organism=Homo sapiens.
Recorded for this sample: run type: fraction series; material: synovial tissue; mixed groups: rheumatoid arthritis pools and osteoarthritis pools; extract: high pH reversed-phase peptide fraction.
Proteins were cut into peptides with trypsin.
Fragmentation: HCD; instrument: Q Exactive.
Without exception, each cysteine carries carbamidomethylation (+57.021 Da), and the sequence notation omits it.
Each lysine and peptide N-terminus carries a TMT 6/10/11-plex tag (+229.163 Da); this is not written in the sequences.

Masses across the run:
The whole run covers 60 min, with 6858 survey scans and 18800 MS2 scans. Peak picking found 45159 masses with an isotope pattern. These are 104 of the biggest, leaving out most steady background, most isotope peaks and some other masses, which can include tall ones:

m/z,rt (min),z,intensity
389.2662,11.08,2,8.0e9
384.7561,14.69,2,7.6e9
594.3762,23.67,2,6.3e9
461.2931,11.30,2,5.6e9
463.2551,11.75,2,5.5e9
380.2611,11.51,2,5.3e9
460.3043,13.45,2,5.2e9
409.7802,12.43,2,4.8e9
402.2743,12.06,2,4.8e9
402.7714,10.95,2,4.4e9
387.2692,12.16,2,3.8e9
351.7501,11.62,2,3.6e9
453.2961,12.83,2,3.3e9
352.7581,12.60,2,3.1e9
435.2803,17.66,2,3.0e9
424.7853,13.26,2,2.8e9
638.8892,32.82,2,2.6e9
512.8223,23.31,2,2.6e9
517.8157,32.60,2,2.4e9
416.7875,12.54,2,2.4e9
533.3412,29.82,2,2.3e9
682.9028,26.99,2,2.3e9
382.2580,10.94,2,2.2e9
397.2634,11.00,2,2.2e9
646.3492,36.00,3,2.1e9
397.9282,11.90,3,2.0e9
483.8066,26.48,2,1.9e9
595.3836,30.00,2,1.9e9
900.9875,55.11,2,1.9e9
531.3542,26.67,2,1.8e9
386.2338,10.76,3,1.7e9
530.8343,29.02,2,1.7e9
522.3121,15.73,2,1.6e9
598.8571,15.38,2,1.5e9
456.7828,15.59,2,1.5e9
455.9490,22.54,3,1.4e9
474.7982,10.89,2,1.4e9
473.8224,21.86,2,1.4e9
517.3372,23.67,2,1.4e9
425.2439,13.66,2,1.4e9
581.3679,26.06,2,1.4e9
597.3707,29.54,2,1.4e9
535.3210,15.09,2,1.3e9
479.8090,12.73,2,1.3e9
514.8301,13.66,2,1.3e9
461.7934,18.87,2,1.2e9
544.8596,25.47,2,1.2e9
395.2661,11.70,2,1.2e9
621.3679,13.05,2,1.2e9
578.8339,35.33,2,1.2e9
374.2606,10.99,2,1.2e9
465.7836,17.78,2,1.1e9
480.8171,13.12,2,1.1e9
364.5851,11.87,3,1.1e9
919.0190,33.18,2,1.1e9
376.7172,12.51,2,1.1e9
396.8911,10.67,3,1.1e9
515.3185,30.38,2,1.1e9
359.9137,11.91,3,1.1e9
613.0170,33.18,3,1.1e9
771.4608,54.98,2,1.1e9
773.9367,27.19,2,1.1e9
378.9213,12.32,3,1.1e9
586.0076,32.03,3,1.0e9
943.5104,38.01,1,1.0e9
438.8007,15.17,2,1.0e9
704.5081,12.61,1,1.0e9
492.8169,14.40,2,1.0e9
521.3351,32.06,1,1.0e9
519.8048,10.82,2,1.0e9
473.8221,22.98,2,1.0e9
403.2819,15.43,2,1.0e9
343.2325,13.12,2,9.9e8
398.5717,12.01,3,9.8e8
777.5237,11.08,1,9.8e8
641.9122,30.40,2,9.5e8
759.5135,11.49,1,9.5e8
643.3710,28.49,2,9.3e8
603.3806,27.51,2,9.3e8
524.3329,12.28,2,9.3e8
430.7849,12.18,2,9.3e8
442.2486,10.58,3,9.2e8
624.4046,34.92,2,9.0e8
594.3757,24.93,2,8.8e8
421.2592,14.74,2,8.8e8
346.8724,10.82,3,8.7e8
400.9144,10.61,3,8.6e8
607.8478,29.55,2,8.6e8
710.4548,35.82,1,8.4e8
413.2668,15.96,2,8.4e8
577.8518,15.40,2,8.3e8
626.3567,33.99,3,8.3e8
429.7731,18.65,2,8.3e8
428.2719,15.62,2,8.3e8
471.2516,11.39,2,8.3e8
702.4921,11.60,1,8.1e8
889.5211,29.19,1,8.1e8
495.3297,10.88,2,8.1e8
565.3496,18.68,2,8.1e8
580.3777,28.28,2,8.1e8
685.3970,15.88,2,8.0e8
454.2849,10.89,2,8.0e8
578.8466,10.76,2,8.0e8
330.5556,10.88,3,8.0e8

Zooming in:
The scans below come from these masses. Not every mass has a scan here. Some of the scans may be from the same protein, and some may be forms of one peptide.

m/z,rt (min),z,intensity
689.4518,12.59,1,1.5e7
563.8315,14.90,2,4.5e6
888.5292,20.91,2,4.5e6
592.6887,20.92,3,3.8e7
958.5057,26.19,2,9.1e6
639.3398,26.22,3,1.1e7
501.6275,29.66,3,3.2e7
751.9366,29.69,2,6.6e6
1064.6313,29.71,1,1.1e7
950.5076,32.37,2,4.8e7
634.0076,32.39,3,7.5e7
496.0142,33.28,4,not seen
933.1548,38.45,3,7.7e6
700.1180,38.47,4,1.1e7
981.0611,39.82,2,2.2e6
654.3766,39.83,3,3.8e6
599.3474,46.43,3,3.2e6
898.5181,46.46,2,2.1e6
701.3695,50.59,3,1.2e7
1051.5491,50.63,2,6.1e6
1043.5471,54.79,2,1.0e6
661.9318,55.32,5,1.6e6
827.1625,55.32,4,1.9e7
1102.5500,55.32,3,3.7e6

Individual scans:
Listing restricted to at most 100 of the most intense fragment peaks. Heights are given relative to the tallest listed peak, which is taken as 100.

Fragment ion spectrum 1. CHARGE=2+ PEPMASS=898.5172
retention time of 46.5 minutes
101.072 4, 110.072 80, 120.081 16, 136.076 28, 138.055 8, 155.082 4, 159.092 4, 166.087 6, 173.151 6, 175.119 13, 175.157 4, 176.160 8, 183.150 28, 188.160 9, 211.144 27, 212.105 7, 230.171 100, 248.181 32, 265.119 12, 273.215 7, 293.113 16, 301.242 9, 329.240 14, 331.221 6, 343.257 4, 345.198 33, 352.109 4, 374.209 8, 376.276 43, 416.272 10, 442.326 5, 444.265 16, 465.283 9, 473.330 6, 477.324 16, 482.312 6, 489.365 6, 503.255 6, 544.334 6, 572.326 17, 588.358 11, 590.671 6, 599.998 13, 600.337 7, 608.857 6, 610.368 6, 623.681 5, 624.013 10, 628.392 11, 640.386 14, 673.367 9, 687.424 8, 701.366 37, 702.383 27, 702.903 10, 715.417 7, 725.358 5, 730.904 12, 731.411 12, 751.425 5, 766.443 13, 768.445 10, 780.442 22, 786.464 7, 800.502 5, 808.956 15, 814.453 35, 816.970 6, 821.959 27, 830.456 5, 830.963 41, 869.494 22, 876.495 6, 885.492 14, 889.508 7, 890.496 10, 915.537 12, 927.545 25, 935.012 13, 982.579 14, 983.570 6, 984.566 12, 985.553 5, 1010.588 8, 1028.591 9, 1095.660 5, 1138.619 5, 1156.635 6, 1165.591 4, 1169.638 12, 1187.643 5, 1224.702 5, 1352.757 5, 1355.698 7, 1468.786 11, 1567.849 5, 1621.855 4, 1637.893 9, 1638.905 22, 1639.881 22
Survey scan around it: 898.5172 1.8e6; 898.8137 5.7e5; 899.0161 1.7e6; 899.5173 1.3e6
Peptide call: DVQELLTQYTK
Certainty: near certain
Marked peaks: 376.276 [y1+], 477.324 [y2+], 640.386 [y3+], 768.445 [y4+], 869.494 [y5+], 982.579 [y6+], 1095.660 [y7+], 1224.702 [y8+], 1352.757 [y9+], 345.198 [b1+], 444.265 [b2+], 572.326 [b3+], 701.366 [b4+], 814.453 [b5+], 927.545 [b6+], 1028.591 [b7+], 1156.635 [b8+], 751.425 [y4-NH3+], 1138.619 [b8-H2O+], 416.272 [a2+], 544.334 [a3+], 889.508 [precursor-H2O++], 101.072 [immonium Q], 136.076 [immonium Y], 230.171 [tag ion]

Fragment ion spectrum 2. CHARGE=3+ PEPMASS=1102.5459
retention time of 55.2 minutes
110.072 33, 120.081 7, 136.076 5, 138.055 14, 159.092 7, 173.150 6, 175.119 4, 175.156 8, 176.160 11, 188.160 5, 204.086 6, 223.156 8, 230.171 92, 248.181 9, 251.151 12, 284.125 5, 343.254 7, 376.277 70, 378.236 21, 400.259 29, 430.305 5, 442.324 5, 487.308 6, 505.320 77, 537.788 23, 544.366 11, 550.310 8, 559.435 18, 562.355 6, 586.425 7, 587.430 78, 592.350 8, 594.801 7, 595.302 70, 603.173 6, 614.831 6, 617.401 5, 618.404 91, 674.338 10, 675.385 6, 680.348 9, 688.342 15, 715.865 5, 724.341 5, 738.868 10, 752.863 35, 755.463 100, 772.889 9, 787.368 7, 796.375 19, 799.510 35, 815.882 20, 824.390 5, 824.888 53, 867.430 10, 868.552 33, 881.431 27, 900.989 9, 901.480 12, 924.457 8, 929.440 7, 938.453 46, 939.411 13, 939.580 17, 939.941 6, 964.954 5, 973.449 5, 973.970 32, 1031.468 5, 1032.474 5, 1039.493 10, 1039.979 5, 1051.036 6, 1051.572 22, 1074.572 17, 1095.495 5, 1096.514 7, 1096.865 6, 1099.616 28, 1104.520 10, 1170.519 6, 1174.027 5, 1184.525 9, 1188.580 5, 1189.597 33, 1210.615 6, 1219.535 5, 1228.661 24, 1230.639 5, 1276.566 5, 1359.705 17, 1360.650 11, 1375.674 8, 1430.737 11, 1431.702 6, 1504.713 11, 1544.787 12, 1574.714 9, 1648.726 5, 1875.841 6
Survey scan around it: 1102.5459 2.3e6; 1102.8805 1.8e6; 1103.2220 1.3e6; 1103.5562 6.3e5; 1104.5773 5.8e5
Peptide call: KPDCDDWESGLNAMECALHLEK
Certainty: near certain
Marked peaks: 376.277 [y1+], 505.320 [y2+], 618.404 [y3+], 755.463 [y4+], 378.236 [y4++], 868.552 [y5+], 939.580 [y6+], 1099.616 [y7+], 550.310 [y7++], 1228.661 [y8+], 614.831 [y8++], 1359.705 [y9+], 680.348 [y9++], 1430.737 [y10+], 715.865 [y10++], 1544.787 [y11+], 772.889 [y11++], 587.430 [b1+], 799.510 [b3+], 400.259 [b3++], 1074.572 [b5+], 537.788 [b5++], 1189.597 [b6+], 595.302 [b6++], 1375.674 [b7+], 688.342 [b7++], 1504.713 [b8+], 752.863 [b8++], 796.375 [b9++], 824.888 [b10++], 881.431 [b11++], 938.453 [b12++], 973.970 [b13++], 1039.493 [b14++], 1219.535 [b17++], 487.308 [y2-H2O+], 1574.714 [b9-NH3+], 787.368 [b9-H2O++], 815.882 [b10-H2O++], 929.440 [b12-H2O++], 1095.495 [b15-NH3++], 559.435 [a1+], 1096.865 [precursor-NH3+++], 223.156 [int LH-CO], 251.151 [int LH], 603.173 [int PDCDD], 110.072 [immonium H], 159.092 [immonium W], 230.171 [tag ion]

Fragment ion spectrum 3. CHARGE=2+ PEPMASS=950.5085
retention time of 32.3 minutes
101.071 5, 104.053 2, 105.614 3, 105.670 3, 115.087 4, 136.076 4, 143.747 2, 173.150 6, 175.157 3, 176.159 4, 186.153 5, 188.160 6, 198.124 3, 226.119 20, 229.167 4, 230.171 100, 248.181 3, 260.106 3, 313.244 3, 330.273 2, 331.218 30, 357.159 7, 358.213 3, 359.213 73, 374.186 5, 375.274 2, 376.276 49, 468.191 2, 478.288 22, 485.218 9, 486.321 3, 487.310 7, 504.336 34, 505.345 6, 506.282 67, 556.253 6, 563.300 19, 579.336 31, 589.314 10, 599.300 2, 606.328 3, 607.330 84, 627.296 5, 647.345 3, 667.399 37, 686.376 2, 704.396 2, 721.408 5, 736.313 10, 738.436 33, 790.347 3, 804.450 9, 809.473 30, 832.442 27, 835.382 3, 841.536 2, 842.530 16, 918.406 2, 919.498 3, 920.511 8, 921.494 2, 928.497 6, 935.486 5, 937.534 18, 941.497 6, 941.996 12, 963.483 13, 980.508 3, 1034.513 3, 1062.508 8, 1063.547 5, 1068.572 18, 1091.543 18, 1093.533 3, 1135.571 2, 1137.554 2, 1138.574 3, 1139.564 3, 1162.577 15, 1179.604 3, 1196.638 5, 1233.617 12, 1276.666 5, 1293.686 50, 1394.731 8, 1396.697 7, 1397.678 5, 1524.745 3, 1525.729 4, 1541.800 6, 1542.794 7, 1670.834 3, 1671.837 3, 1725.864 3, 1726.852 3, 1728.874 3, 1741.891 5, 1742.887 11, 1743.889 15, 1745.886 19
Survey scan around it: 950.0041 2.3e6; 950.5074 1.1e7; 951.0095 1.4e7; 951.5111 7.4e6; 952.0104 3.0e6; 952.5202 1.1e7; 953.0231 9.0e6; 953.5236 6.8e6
Peptide call: EFTPQMQAAYQK
Certainty: near certain
Marked peaks: 376.276 [y1+], 504.336 [y2+], 667.399 [y3+], 738.436 [y4+], 809.473 [y5+], 937.534 [y6+], 1068.572 [y7+], 1196.638 [y8+], 1293.686 [y9+], 647.345 [y9++], 1394.731 [y10+], 1541.800 [y11+], 359.213 [b1+], 506.282 [b2+], 607.330 [b3+], 832.442 [b5+], 963.483 [b6+], 1091.543 [b7+], 1162.577 [b8+], 1233.617 [b9+], 1524.745 [b11+], 486.321 [y2-H2O+], 487.310 [y2-NH3+], 721.408 [y4-NH3+], 920.511 [y6-NH3+], 1179.604 [y8-NH3+], 1276.666 [y9-NH3+], 589.314 [b3-H2O+], 686.376 [b4-H2O+], 331.218 [a1+], 478.288 [a2+], 579.336 [a3+], 804.450 [a5+], 935.486 [a6+], 1063.547 [a7+], 941.497 [precursor-H2O++], 941.996 [precursor-NH3++], 198.124 [int PQ-CO], 226.119 [int PQ], 260.106 [int QM], 357.159 [int PQM], 485.218 [int PQMQ], 556.253 [int PQMQA], 627.296 [int PQMQAA], 101.071 [immonium Q], 104.053 [immonium M], 136.076 [immonium Y], 230.171 [tag ion], 1542.794 [y11+ M+1]

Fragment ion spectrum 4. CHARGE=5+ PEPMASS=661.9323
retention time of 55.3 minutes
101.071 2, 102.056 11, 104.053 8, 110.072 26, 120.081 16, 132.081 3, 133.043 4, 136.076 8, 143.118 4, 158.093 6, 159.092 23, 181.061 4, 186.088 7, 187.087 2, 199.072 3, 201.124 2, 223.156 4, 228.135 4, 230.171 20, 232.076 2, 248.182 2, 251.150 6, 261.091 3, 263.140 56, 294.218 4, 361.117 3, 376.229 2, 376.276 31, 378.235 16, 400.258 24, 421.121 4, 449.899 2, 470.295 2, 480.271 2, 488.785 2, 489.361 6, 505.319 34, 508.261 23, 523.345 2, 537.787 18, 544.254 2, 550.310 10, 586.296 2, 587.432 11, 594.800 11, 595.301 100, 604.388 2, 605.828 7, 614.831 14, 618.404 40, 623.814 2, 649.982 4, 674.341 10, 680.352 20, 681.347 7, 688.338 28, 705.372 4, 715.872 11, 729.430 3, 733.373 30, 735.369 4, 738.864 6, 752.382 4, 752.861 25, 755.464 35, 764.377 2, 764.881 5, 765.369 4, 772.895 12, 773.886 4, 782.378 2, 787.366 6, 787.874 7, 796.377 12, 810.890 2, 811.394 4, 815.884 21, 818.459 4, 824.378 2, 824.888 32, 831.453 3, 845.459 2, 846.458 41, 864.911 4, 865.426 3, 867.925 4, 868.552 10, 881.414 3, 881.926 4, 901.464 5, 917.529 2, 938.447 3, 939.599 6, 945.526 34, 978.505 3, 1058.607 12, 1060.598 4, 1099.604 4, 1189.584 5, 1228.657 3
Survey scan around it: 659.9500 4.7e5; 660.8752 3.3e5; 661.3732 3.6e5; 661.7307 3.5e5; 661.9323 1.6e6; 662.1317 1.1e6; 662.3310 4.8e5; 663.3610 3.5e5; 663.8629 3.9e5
Same neutral mass as scan 2, at another charge and at about the same time. Shared peaks include that scan's y5+, y7+, y7++, y8+, y8++, y9++, y10++ and y11++.
Peptide call: KPDCDDWESGLNAMECALHLEK
Certainty: near certain
Marked peaks: 376.276 [y1+], 505.319 [y2+], 618.404 [y3+], 755.464 [y4+], 378.235 [y4++], 868.552 [y5+], 470.295 [y6++], 1099.604 [y7+], 550.310 [y7++], 1228.657 [y8+], 614.831 [y8++], 680.352 [y9++], 715.872 [y10++], 772.895 [y11++], 901.464 [y14++], 587.432 [b1+], 294.218 [b1++], 400.258 [b3++], 480.271 [b4++], 537.787 [b5++], 1189.584 [b6+], 595.301 [b6++], 688.338 [b7++], 752.861 [b8++], 796.377 [b9++], 824.888 [b10++], 938.447 [b12++], 605.828 [y8-H2O++], 764.377 [y11-NH3++], 586.296 [b6-H2O++], 787.366 [b9-H2O++], 815.884 [b10-H2O++], 158.093 [int NA-CO], 186.088 [int NA], 223.156 [int LH-CO], 228.135 [int LN], 232.076 [int CA], 251.150 [int LH], 261.091 [int ME], 361.117 [int ECA], 421.121 [int MEC], 102.056 [immonium E], 104.053 [immonium M], 110.072 [immonium H], 133.043 [immonium C(cam)], 159.092 [immonium W], 230.171 [tag ion], 787.874 [b9-H2O++ M+1]

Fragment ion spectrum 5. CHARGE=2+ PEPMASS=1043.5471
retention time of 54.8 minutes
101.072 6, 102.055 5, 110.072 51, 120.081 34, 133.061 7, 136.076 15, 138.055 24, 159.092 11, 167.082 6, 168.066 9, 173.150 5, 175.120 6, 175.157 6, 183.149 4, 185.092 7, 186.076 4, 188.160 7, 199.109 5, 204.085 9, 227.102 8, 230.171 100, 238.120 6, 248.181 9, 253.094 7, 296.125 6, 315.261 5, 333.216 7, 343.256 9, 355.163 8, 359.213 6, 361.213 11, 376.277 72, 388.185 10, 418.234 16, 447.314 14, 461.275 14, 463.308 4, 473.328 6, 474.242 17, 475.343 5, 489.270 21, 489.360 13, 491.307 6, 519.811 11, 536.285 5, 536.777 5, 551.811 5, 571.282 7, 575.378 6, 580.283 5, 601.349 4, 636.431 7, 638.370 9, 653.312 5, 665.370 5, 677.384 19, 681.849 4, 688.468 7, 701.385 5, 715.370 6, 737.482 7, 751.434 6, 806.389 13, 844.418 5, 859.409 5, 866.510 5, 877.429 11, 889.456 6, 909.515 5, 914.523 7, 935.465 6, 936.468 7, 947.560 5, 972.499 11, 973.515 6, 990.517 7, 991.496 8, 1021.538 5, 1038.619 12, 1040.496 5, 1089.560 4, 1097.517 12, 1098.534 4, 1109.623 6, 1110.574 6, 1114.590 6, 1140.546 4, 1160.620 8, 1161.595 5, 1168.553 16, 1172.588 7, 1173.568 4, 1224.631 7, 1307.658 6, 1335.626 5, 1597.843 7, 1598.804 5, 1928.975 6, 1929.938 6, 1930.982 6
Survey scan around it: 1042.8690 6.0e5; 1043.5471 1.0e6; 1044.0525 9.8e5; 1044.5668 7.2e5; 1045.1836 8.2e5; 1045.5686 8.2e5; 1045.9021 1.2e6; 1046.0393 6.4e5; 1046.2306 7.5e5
Peptide call: MGAPESGLAEYLFDK
Certainty: very likely
Marked peaks: 376.277 [y1+], 491.307 [y2+], 638.370 [y3+], 914.523 [y5+], 1114.590 [y7+], 1597.843 [y12+], 361.213 [b1+], 418.234 [b2+], 489.270 [b3+], 715.370 [b5+], 859.409 [b7+], 972.499 [b8+], 1172.588 [b10+], 1335.626 [b11+], 333.216 [a1+], 461.275 [a3+], 1307.658 [a11+], 355.163 [int GAPE], 102.055 [immonium E], 120.081 [immonium F], 136.076 [immonium Y], 230.171 [tag ion]

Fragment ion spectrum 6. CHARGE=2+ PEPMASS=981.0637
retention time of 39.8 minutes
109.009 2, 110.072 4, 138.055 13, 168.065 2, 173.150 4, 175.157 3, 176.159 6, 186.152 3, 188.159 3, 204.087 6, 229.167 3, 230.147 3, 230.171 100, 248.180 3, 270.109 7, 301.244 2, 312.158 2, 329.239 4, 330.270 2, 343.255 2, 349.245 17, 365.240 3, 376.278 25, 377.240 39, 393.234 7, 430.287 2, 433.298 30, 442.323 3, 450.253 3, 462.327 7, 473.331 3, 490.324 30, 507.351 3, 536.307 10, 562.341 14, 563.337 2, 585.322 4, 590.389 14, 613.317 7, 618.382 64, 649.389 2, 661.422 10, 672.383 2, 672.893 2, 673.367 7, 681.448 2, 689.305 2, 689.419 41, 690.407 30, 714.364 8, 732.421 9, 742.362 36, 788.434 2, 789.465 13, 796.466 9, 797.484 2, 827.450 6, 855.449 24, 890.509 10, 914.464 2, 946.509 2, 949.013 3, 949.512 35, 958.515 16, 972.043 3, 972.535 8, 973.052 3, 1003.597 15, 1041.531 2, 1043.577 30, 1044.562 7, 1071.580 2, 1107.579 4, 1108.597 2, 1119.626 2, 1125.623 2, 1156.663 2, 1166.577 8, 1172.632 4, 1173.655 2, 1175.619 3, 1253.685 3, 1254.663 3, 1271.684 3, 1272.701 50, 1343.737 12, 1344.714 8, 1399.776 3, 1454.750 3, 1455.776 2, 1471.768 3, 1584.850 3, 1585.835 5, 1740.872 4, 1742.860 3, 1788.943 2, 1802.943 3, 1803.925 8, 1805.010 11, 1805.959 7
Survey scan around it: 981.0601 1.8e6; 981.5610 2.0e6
Peptide call: FLQAPGDLTVQEGK
Certainty: near certain
Marked peaks: 376.278 [y1+], 433.298 [y2+], 562.341 [y3+], 690.407 [y4+], 789.465 [y5+], 890.509 [y6+], 1003.597 [y7+], 1272.701 [y10+], 1343.737 [y11+], 377.240 [b1+], 490.324 [b2+], 618.382 [b3+], 689.419 [b4+], 958.515 [b7+], 1399.776 [b11+], 1585.835 [b13+], 672.383 [y4-H2O+], 673.367 [y4-NH3+], 1454.750 [y12-NH3+], 349.245 [a1+], 462.327 [a2+], 590.389 [a3+], 661.422 [a4+], 972.043 [precursor-H2O++], 972.535 [precursor-NH3++], 270.109 [int PGD], 230.171 [tag ion]

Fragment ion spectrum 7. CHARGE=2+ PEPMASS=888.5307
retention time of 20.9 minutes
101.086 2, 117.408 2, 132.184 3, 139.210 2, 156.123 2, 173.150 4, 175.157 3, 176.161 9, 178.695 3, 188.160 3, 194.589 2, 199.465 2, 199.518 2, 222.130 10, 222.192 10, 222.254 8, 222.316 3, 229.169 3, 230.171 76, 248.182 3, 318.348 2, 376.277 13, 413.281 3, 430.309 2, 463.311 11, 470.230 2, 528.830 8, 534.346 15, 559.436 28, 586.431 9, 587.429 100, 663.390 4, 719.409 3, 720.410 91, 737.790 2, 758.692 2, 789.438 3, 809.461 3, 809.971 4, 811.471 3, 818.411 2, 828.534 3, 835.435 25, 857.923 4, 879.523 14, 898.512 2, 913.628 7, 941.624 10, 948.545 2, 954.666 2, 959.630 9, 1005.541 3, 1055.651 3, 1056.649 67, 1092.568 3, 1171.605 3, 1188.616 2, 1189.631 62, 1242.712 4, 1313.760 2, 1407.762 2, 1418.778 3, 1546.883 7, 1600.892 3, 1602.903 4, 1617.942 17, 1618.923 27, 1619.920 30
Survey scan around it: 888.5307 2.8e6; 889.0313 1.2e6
Peptide call: KPSGLN(deam)GEASK
Certainty: near certain
Marked peaks: 376.277 [y1+], 463.311 [y2+], 534.346 [y3+], 663.390 [y4+], 720.410 [y5+], 835.435 [y6+], 1005.541 [y8+], 1092.568 [y9+], 1189.631 [y10+], 587.429 [b1+], 828.534 [b4+], 941.624 [b5+], 1056.649 [b6+], 528.830 [b6++], 1242.712 [b8+], 1313.760 [b9+], 818.411 [y6-NH3+], 1171.605 [y10-H2O+], 559.436 [a1+], 913.628 [a5+], 879.523 [precursor-H2O++], 230.171 [tag ion]

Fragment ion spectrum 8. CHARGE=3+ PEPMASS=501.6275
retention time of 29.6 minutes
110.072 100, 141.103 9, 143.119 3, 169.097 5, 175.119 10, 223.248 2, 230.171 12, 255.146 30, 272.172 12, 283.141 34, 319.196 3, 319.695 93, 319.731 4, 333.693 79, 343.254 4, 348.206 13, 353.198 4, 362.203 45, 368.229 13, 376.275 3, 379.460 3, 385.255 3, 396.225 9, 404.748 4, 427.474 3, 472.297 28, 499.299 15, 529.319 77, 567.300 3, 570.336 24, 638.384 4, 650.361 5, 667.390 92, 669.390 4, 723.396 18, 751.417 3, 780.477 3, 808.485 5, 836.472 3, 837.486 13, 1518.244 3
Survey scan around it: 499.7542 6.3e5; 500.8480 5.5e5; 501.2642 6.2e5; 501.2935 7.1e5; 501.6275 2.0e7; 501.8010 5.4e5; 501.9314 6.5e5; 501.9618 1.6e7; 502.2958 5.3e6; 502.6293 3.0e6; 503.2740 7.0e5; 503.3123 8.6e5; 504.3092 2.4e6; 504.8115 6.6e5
Peptide call: LEGHGLPANLPR
Certainty: near certain
Marked peaks: 175.119 [y1+], 272.172 [y2+], 385.255 [y3+], 499.299 [y4+], 570.336 [y5+], 667.390 [y6+], 780.477 [y7+], 837.486 [y8+], 343.254 [b1+], 472.297 [b2+], 529.319 [b3+], 333.693 [b4++], 723.396 [b5+], 362.203 [b5++], 255.146 [y2-NH3+], 368.229 [y3-NH3+], 650.361 [y6-NH3+], 353.198 [b5-H2O++], 141.103 [int PA-CO], 169.097 [int PA], 283.141 [int PAN], 396.225 [int LPAN], 110.072 [immonium H], 230.171 [tag ion]

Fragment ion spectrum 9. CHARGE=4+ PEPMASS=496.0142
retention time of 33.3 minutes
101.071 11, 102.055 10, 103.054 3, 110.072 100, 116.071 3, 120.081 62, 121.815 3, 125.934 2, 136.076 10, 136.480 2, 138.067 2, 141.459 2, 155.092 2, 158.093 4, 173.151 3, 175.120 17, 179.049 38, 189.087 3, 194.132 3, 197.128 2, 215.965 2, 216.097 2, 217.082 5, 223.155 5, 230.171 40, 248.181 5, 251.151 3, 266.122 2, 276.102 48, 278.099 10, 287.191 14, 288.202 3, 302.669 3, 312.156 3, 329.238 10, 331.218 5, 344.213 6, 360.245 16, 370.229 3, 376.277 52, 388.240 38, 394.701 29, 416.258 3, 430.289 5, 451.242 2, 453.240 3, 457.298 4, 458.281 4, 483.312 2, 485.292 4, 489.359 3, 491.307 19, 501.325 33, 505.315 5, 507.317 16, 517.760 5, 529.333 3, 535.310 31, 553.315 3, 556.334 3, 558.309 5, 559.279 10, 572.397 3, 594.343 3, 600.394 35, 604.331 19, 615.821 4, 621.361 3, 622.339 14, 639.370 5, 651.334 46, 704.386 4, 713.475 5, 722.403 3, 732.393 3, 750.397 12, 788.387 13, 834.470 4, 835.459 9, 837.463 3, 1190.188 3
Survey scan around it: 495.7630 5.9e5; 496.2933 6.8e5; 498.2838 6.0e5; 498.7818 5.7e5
Peptide call: GTFSQLSELHCDK picked at isotope +1
Certainty: near certain
Marked peaks: 376.277 [y1+], 491.307 [y2+], 651.334 [y3+], 788.387 [y4+], 394.701 [y4++], 451.242 [y5++], 559.279 [y7++], 615.821 [y8++], 287.191 [b1+], 388.240 [b2+], 535.310 [b3+], 622.339 [b4+], 750.397 [b5+], 370.229 [b2-H2O+], 604.331 [b4-H2O+], 732.393 [b5-H2O+], 360.245 [a2+], 507.317 [a3+], 594.343 [a4+], 722.403 [a5+], 189.087 [int SE-CO], 216.097 [int SQ], 217.082 [int SE], 223.155 [int LH-CO], 251.151 [int LH], 101.071 [immonium Q], 102.055 [immonium E], 110.072 [immonium H], 120.081 [immonium F], 230.171 [tag ion]

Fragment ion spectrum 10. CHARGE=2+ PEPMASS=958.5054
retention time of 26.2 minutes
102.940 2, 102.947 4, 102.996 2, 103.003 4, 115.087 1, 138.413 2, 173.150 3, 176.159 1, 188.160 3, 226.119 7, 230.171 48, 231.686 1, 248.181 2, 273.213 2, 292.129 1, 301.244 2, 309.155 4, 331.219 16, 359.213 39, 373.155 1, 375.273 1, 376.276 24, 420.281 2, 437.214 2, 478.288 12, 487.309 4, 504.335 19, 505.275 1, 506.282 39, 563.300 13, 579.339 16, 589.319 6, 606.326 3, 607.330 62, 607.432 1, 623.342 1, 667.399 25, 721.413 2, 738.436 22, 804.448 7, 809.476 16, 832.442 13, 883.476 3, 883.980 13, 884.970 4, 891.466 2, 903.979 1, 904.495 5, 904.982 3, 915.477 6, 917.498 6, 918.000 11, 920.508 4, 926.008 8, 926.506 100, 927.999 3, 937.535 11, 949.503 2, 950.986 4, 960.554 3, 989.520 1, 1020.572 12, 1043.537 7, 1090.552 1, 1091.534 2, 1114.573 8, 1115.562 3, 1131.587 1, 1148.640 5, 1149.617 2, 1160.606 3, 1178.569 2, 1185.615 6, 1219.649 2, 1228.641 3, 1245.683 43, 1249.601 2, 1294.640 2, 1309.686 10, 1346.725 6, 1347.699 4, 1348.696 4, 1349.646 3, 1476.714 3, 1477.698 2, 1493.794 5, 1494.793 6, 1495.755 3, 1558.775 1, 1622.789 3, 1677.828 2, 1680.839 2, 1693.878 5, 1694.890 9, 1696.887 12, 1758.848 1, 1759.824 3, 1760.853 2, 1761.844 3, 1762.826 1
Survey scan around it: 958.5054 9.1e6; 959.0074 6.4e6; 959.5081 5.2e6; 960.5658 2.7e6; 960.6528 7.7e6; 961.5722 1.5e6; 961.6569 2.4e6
Compared with scan 3, the neutral mass is about 15.99 Da heavier. Recurring here: that scan's b3+, b5+, y1+, y2+, y3+, y4+, y5+ and y6+. Moved by the same mass: scan 3's b8+ to 1178.569, b9+ to 1249.601, y9+ to 1309.686.
Peptide call: EFTPQM(ox)QAAYQK
Certainty: near certain
Marked peaks: 376.276 [y1+], 504.335 [y2+], 667.399 [y3+], 738.436 [y4+], 809.476 [y5+], 937.535 [y6+], 1309.686 [y9+], 359.213 [b1+], 506.282 [b2+], 607.330 [b3+], 832.442 [b5+], 1178.569 [b8+], 1249.601 [b9+], 487.309 [y2-NH3+], 721.413 [y4-NH3+], 920.508 [y6-NH3+], 1020.572 [y7-CH4SO+], 1245.683 [y9-CH4SO+], 1346.725 [y10-CH4SO+], 1493.794 [y11-CH4SO+], 589.319 [b3-H2O+], 915.477 [b6-CH4SO+], 1043.537 [b7-CH4SO+], 1114.573 [b8-CH4SO+], 1185.615 [b9-CH4SO+], 331.219 [a1+], 478.288 [a2+], 579.339 [a3+], 804.448 [a5+], 926.506 [precursor-CH4SO++], 949.503 [precursor-H2O++], 226.119 [int PQ], 292.129 [int YQ], 373.155 [int PQM(ox)], 230.171 [tag ion], 1494.793 [y11-CH4SO+ M+1]

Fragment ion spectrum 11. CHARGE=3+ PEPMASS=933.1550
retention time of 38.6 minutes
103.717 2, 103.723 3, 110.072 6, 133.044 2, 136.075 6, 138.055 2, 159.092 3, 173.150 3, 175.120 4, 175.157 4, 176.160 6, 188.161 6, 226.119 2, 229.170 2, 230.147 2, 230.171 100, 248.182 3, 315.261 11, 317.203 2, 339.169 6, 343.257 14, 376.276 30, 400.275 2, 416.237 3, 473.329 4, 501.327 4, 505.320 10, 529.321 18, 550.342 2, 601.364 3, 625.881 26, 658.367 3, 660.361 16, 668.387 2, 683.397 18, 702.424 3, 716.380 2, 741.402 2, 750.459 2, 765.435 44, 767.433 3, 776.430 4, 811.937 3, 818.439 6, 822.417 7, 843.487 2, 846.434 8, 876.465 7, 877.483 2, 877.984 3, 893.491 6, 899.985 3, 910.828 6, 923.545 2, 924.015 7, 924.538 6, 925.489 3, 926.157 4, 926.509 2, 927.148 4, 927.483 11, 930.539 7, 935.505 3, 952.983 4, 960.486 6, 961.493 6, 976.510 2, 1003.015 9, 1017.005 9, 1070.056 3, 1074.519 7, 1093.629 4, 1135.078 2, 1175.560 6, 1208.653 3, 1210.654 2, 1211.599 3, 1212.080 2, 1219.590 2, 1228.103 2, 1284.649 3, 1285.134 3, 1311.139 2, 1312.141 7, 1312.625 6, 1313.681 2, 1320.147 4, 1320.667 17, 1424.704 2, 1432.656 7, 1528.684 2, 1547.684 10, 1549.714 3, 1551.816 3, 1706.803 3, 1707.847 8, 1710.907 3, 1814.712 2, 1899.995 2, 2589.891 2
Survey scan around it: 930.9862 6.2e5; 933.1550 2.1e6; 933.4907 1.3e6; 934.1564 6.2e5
Peptide call: LGEMWNNTAADDKQPYEK
Certainty: near certain
Marked peaks: 376.276 [y1+], 505.320 [y2+], 668.387 [y3+], 765.435 [y4+], 893.491 [y5+], 625.881 [y6++], 683.397 [y7++], 1551.816 [y9+], 776.430 [y9++], 811.937 [y10++], 976.510 [y13++], 1135.078 [y15++], 1228.103 [y17++], 343.257 [b1+], 400.275 [b2+], 529.321 [b3+], 660.361 [b4+], 846.434 [b5+], 960.486 [b6+], 1074.519 [b7+], 1175.560 [b8+], 1432.656 [b11+], 1547.684 [b12+], 952.983 [b13++], 1017.005 [b14++], 1211.599 [b17++], 876.465 [y5-NH3+], 767.433 [y9-H2O++], 1219.590 [y17-NH3++], 315.261 [a1+], 501.327 [a3+], 818.439 [a5+], 927.148 [precursor-H2O+++], 927.483 [precursor-NH3+++], 226.119 [int QP], 716.380 [int DDKQ], 136.075 [immonium Y], 159.092 [immonium W], 230.171 [tag ion], 961.493 [b6+ M+1]

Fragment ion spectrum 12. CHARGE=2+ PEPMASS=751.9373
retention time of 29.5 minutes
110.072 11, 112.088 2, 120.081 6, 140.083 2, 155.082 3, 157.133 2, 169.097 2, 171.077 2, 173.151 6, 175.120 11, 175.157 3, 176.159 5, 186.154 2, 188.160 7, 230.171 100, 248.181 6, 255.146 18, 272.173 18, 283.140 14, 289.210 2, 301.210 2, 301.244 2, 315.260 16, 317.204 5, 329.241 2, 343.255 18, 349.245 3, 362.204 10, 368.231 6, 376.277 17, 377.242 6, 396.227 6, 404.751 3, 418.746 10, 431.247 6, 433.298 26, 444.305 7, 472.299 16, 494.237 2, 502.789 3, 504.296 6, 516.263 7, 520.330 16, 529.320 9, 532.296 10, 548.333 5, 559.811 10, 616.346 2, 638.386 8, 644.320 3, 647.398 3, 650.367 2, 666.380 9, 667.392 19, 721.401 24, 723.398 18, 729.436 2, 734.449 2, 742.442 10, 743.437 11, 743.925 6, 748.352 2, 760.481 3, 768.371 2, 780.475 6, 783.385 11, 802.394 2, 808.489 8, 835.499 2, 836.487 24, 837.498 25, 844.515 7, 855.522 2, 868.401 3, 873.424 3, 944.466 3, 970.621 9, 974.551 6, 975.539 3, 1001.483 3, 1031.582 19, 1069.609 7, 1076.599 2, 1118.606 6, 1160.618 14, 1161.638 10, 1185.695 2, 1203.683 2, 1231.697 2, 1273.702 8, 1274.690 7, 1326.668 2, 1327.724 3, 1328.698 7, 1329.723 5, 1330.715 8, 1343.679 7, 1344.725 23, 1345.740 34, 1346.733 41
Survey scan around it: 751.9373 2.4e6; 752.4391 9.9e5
Same neutral mass as scan 8, in a different charge state and at about the same time. Recurring here: that scan's b2+, b3+, b5+, y1+, y2+, y6+, y7+ and y8+.
Peptide call: LEGHGLPANLPR
Certainty: near certain
Marked peaks: 175.120 [y1+], 272.173 [y2+], 667.392 [y6+], 780.475 [y7+], 837.498 [y8+], 974.551 [y9+], 1031.582 [y10+], 1160.618 [y11+], 343.255 [b1+], 472.299 [b2+], 529.320 [b3+], 666.380 [b4+], 723.398 [b5+], 836.487 [b6+], 418.746 [b6++], 502.789 [b8++], 1118.606 [b9+], 559.811 [b9++], 1231.697 [b10+], 255.146 [y2-NH3+], 368.231 [y3-NH3+], 650.367 [y6-NH3+], 315.260 [a1+], 444.305 [a2+], 638.386 [a4+], 808.489 [a6+], 283.140 [int PAN], 396.227 [int LPAN], 110.072 [immonium H], 112.088 [immonium R-NH3], 230.171 [tag ion]
Probable second peptide in the scan: SNTPILVDGK, charge 2, m/z 751.45; its peaks: 376.277 [y1+], 431.247 [b2+], 433.298 [y2+], 532.296 [b3+], 647.398 [y4+], 760.481 [y5+], 855.522 [b6+], 970.621 [y7+], 1069.609 [b8+]

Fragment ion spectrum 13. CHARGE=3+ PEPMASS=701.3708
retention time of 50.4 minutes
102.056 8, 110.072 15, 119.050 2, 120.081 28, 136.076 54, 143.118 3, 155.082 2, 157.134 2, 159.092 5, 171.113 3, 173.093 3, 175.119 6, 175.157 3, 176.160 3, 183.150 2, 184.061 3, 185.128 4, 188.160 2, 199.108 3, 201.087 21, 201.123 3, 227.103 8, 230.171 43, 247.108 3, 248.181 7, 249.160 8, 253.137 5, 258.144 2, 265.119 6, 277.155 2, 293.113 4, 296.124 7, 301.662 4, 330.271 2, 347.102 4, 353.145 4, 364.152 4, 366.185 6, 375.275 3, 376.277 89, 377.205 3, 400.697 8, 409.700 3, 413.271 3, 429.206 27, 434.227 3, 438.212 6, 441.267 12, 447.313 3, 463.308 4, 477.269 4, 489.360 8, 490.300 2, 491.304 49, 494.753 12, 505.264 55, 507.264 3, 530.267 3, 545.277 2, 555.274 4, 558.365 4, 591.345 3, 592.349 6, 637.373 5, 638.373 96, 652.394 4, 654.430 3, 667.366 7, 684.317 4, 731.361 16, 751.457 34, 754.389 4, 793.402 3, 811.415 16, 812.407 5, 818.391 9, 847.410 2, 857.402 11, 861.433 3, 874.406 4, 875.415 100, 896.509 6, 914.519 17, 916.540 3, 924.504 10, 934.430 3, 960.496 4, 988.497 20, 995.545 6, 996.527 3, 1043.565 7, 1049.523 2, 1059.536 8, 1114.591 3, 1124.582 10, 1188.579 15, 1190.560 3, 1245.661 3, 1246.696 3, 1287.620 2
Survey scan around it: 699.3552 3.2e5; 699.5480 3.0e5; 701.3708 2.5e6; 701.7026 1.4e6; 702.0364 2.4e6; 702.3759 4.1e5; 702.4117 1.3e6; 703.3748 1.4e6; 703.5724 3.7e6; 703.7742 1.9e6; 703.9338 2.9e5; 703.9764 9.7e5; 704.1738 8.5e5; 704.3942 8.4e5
Relative to scan 5, this peptide measures about 16.01 Da heavier. The peaks in common include that scan's y1+, y2+, y3+, y5+ and y7+. Moved by the same mass: that scan's b7+ to 875.415, b8+ to 988.497, b10+ to 1188.579.
Peptide call: M(ox)GAPESGLAEYLFDK
Certainty: near certain
Marked peaks: 376.277 [y1+], 491.304 [y2+], 638.373 [y3+], 751.457 [y4+], 914.519 [y5+], 1043.565 [y6+], 1114.591 [y7+], 377.205 [b1+], 434.227 [b2+], 505.264 [b3+], 731.361 [b5+], 818.391 [b6+], 875.415 [b7+], 988.497 [b8+], 1059.536 [b9+], 1188.579 [b10+], 896.509 [y5-H2O+], 441.267 [b3-CH4SO+], 667.366 [b5-CH4SO+], 811.415 [b7-CH4SO+], 857.402 [b7-H2O+], 924.504 [b8-CH4SO+], 1124.582 [b10-CH4SO+], 477.269 [a3+], 143.118 [int GL-CO], 157.134 [int LA-CO], 171.113 [int GL], 173.093 [int AE-CO], 185.128 [int LA], 199.108 [int PE-CO], 201.087 [int AE], 227.103 [int PE], 249.160 [int YL-CO], 258.144 [int SGL], 265.119 [int EY-CO], 277.155 [int YL], 293.113 [int EY], 364.152 [int AEY], 102.056 [immonium E], 120.081 [immonium F], 136.076 [immonium Y], 230.171 [tag ion]

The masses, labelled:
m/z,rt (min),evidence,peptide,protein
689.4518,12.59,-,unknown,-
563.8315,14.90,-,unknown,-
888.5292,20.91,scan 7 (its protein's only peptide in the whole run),KPSGLN(deam)GEASK,CD44 (rests on one peptide)
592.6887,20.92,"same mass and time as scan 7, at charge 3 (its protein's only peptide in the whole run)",KPSGLN(deam)GEASK,CD44 (rests on one peptide)
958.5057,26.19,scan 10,EFTPQM(ox)QAAYQK,HBD (or a close relative)
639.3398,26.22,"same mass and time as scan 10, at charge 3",EFTPQM(ox)QAAYQK,HBD (or a close relative)
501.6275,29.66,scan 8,LEGHGLPANLPR,EHD2
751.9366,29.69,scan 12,LEGHGLPANLPR,EHD2
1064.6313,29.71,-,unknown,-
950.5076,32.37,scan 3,EFTPQMQAAYQK,HBD (or a close relative)
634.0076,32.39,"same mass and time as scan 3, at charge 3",EFTPQMQAAYQK,HBD (or a close relative)
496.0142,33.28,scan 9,GTFSQLSELHCDK picked at isotope +1,HBD (or a close relative)
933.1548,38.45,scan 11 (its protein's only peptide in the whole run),LGEMWNNTAADDKQPYEK,HMGB1 (rests on one peptide)
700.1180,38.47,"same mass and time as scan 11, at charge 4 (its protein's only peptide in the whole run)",LGEMWNNTAADDKQPYEK,HMGB1 (rests on one peptide)
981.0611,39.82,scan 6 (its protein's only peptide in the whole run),FLQAPGDLTVQEGK,PALLD (rests on one peptide)
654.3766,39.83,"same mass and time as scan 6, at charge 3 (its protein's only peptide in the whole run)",FLQAPGDLTVQEGK,PALLD (rests on one peptide)
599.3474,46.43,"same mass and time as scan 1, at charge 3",DVQELLTQYTK,SRP54
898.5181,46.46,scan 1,DVQELLTQYTK,SRP54
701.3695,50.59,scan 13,M(ox)GAPESGLAEYLFDK,FTH1
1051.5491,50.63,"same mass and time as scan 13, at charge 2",M(ox)GAPESGLAEYLFDK,FTH1
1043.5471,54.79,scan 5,MGAPESGLAEYLFDK,FTH1
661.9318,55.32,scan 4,KPDCDDWESGLNAMECALHLEK,FTH1
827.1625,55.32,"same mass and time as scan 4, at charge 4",KPDCDDWESGLNAMECALHLEK,FTH1
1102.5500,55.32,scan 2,KPDCDDWESGLNAMECALHLEK,FTH1

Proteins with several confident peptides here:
- Scans 2, 4, 5 and 13: 2 peptides of Ferritin heavy chain (FTH1, P02794). These scans cover residues 88-109 and 159-173 of its 183 residues.
- Scans 3, 9 and 10: 2 peptides of Hemoglobin subunit delta (HBD, P02042). These scans cover residues 84-96 and 122-133 of its 147 residues.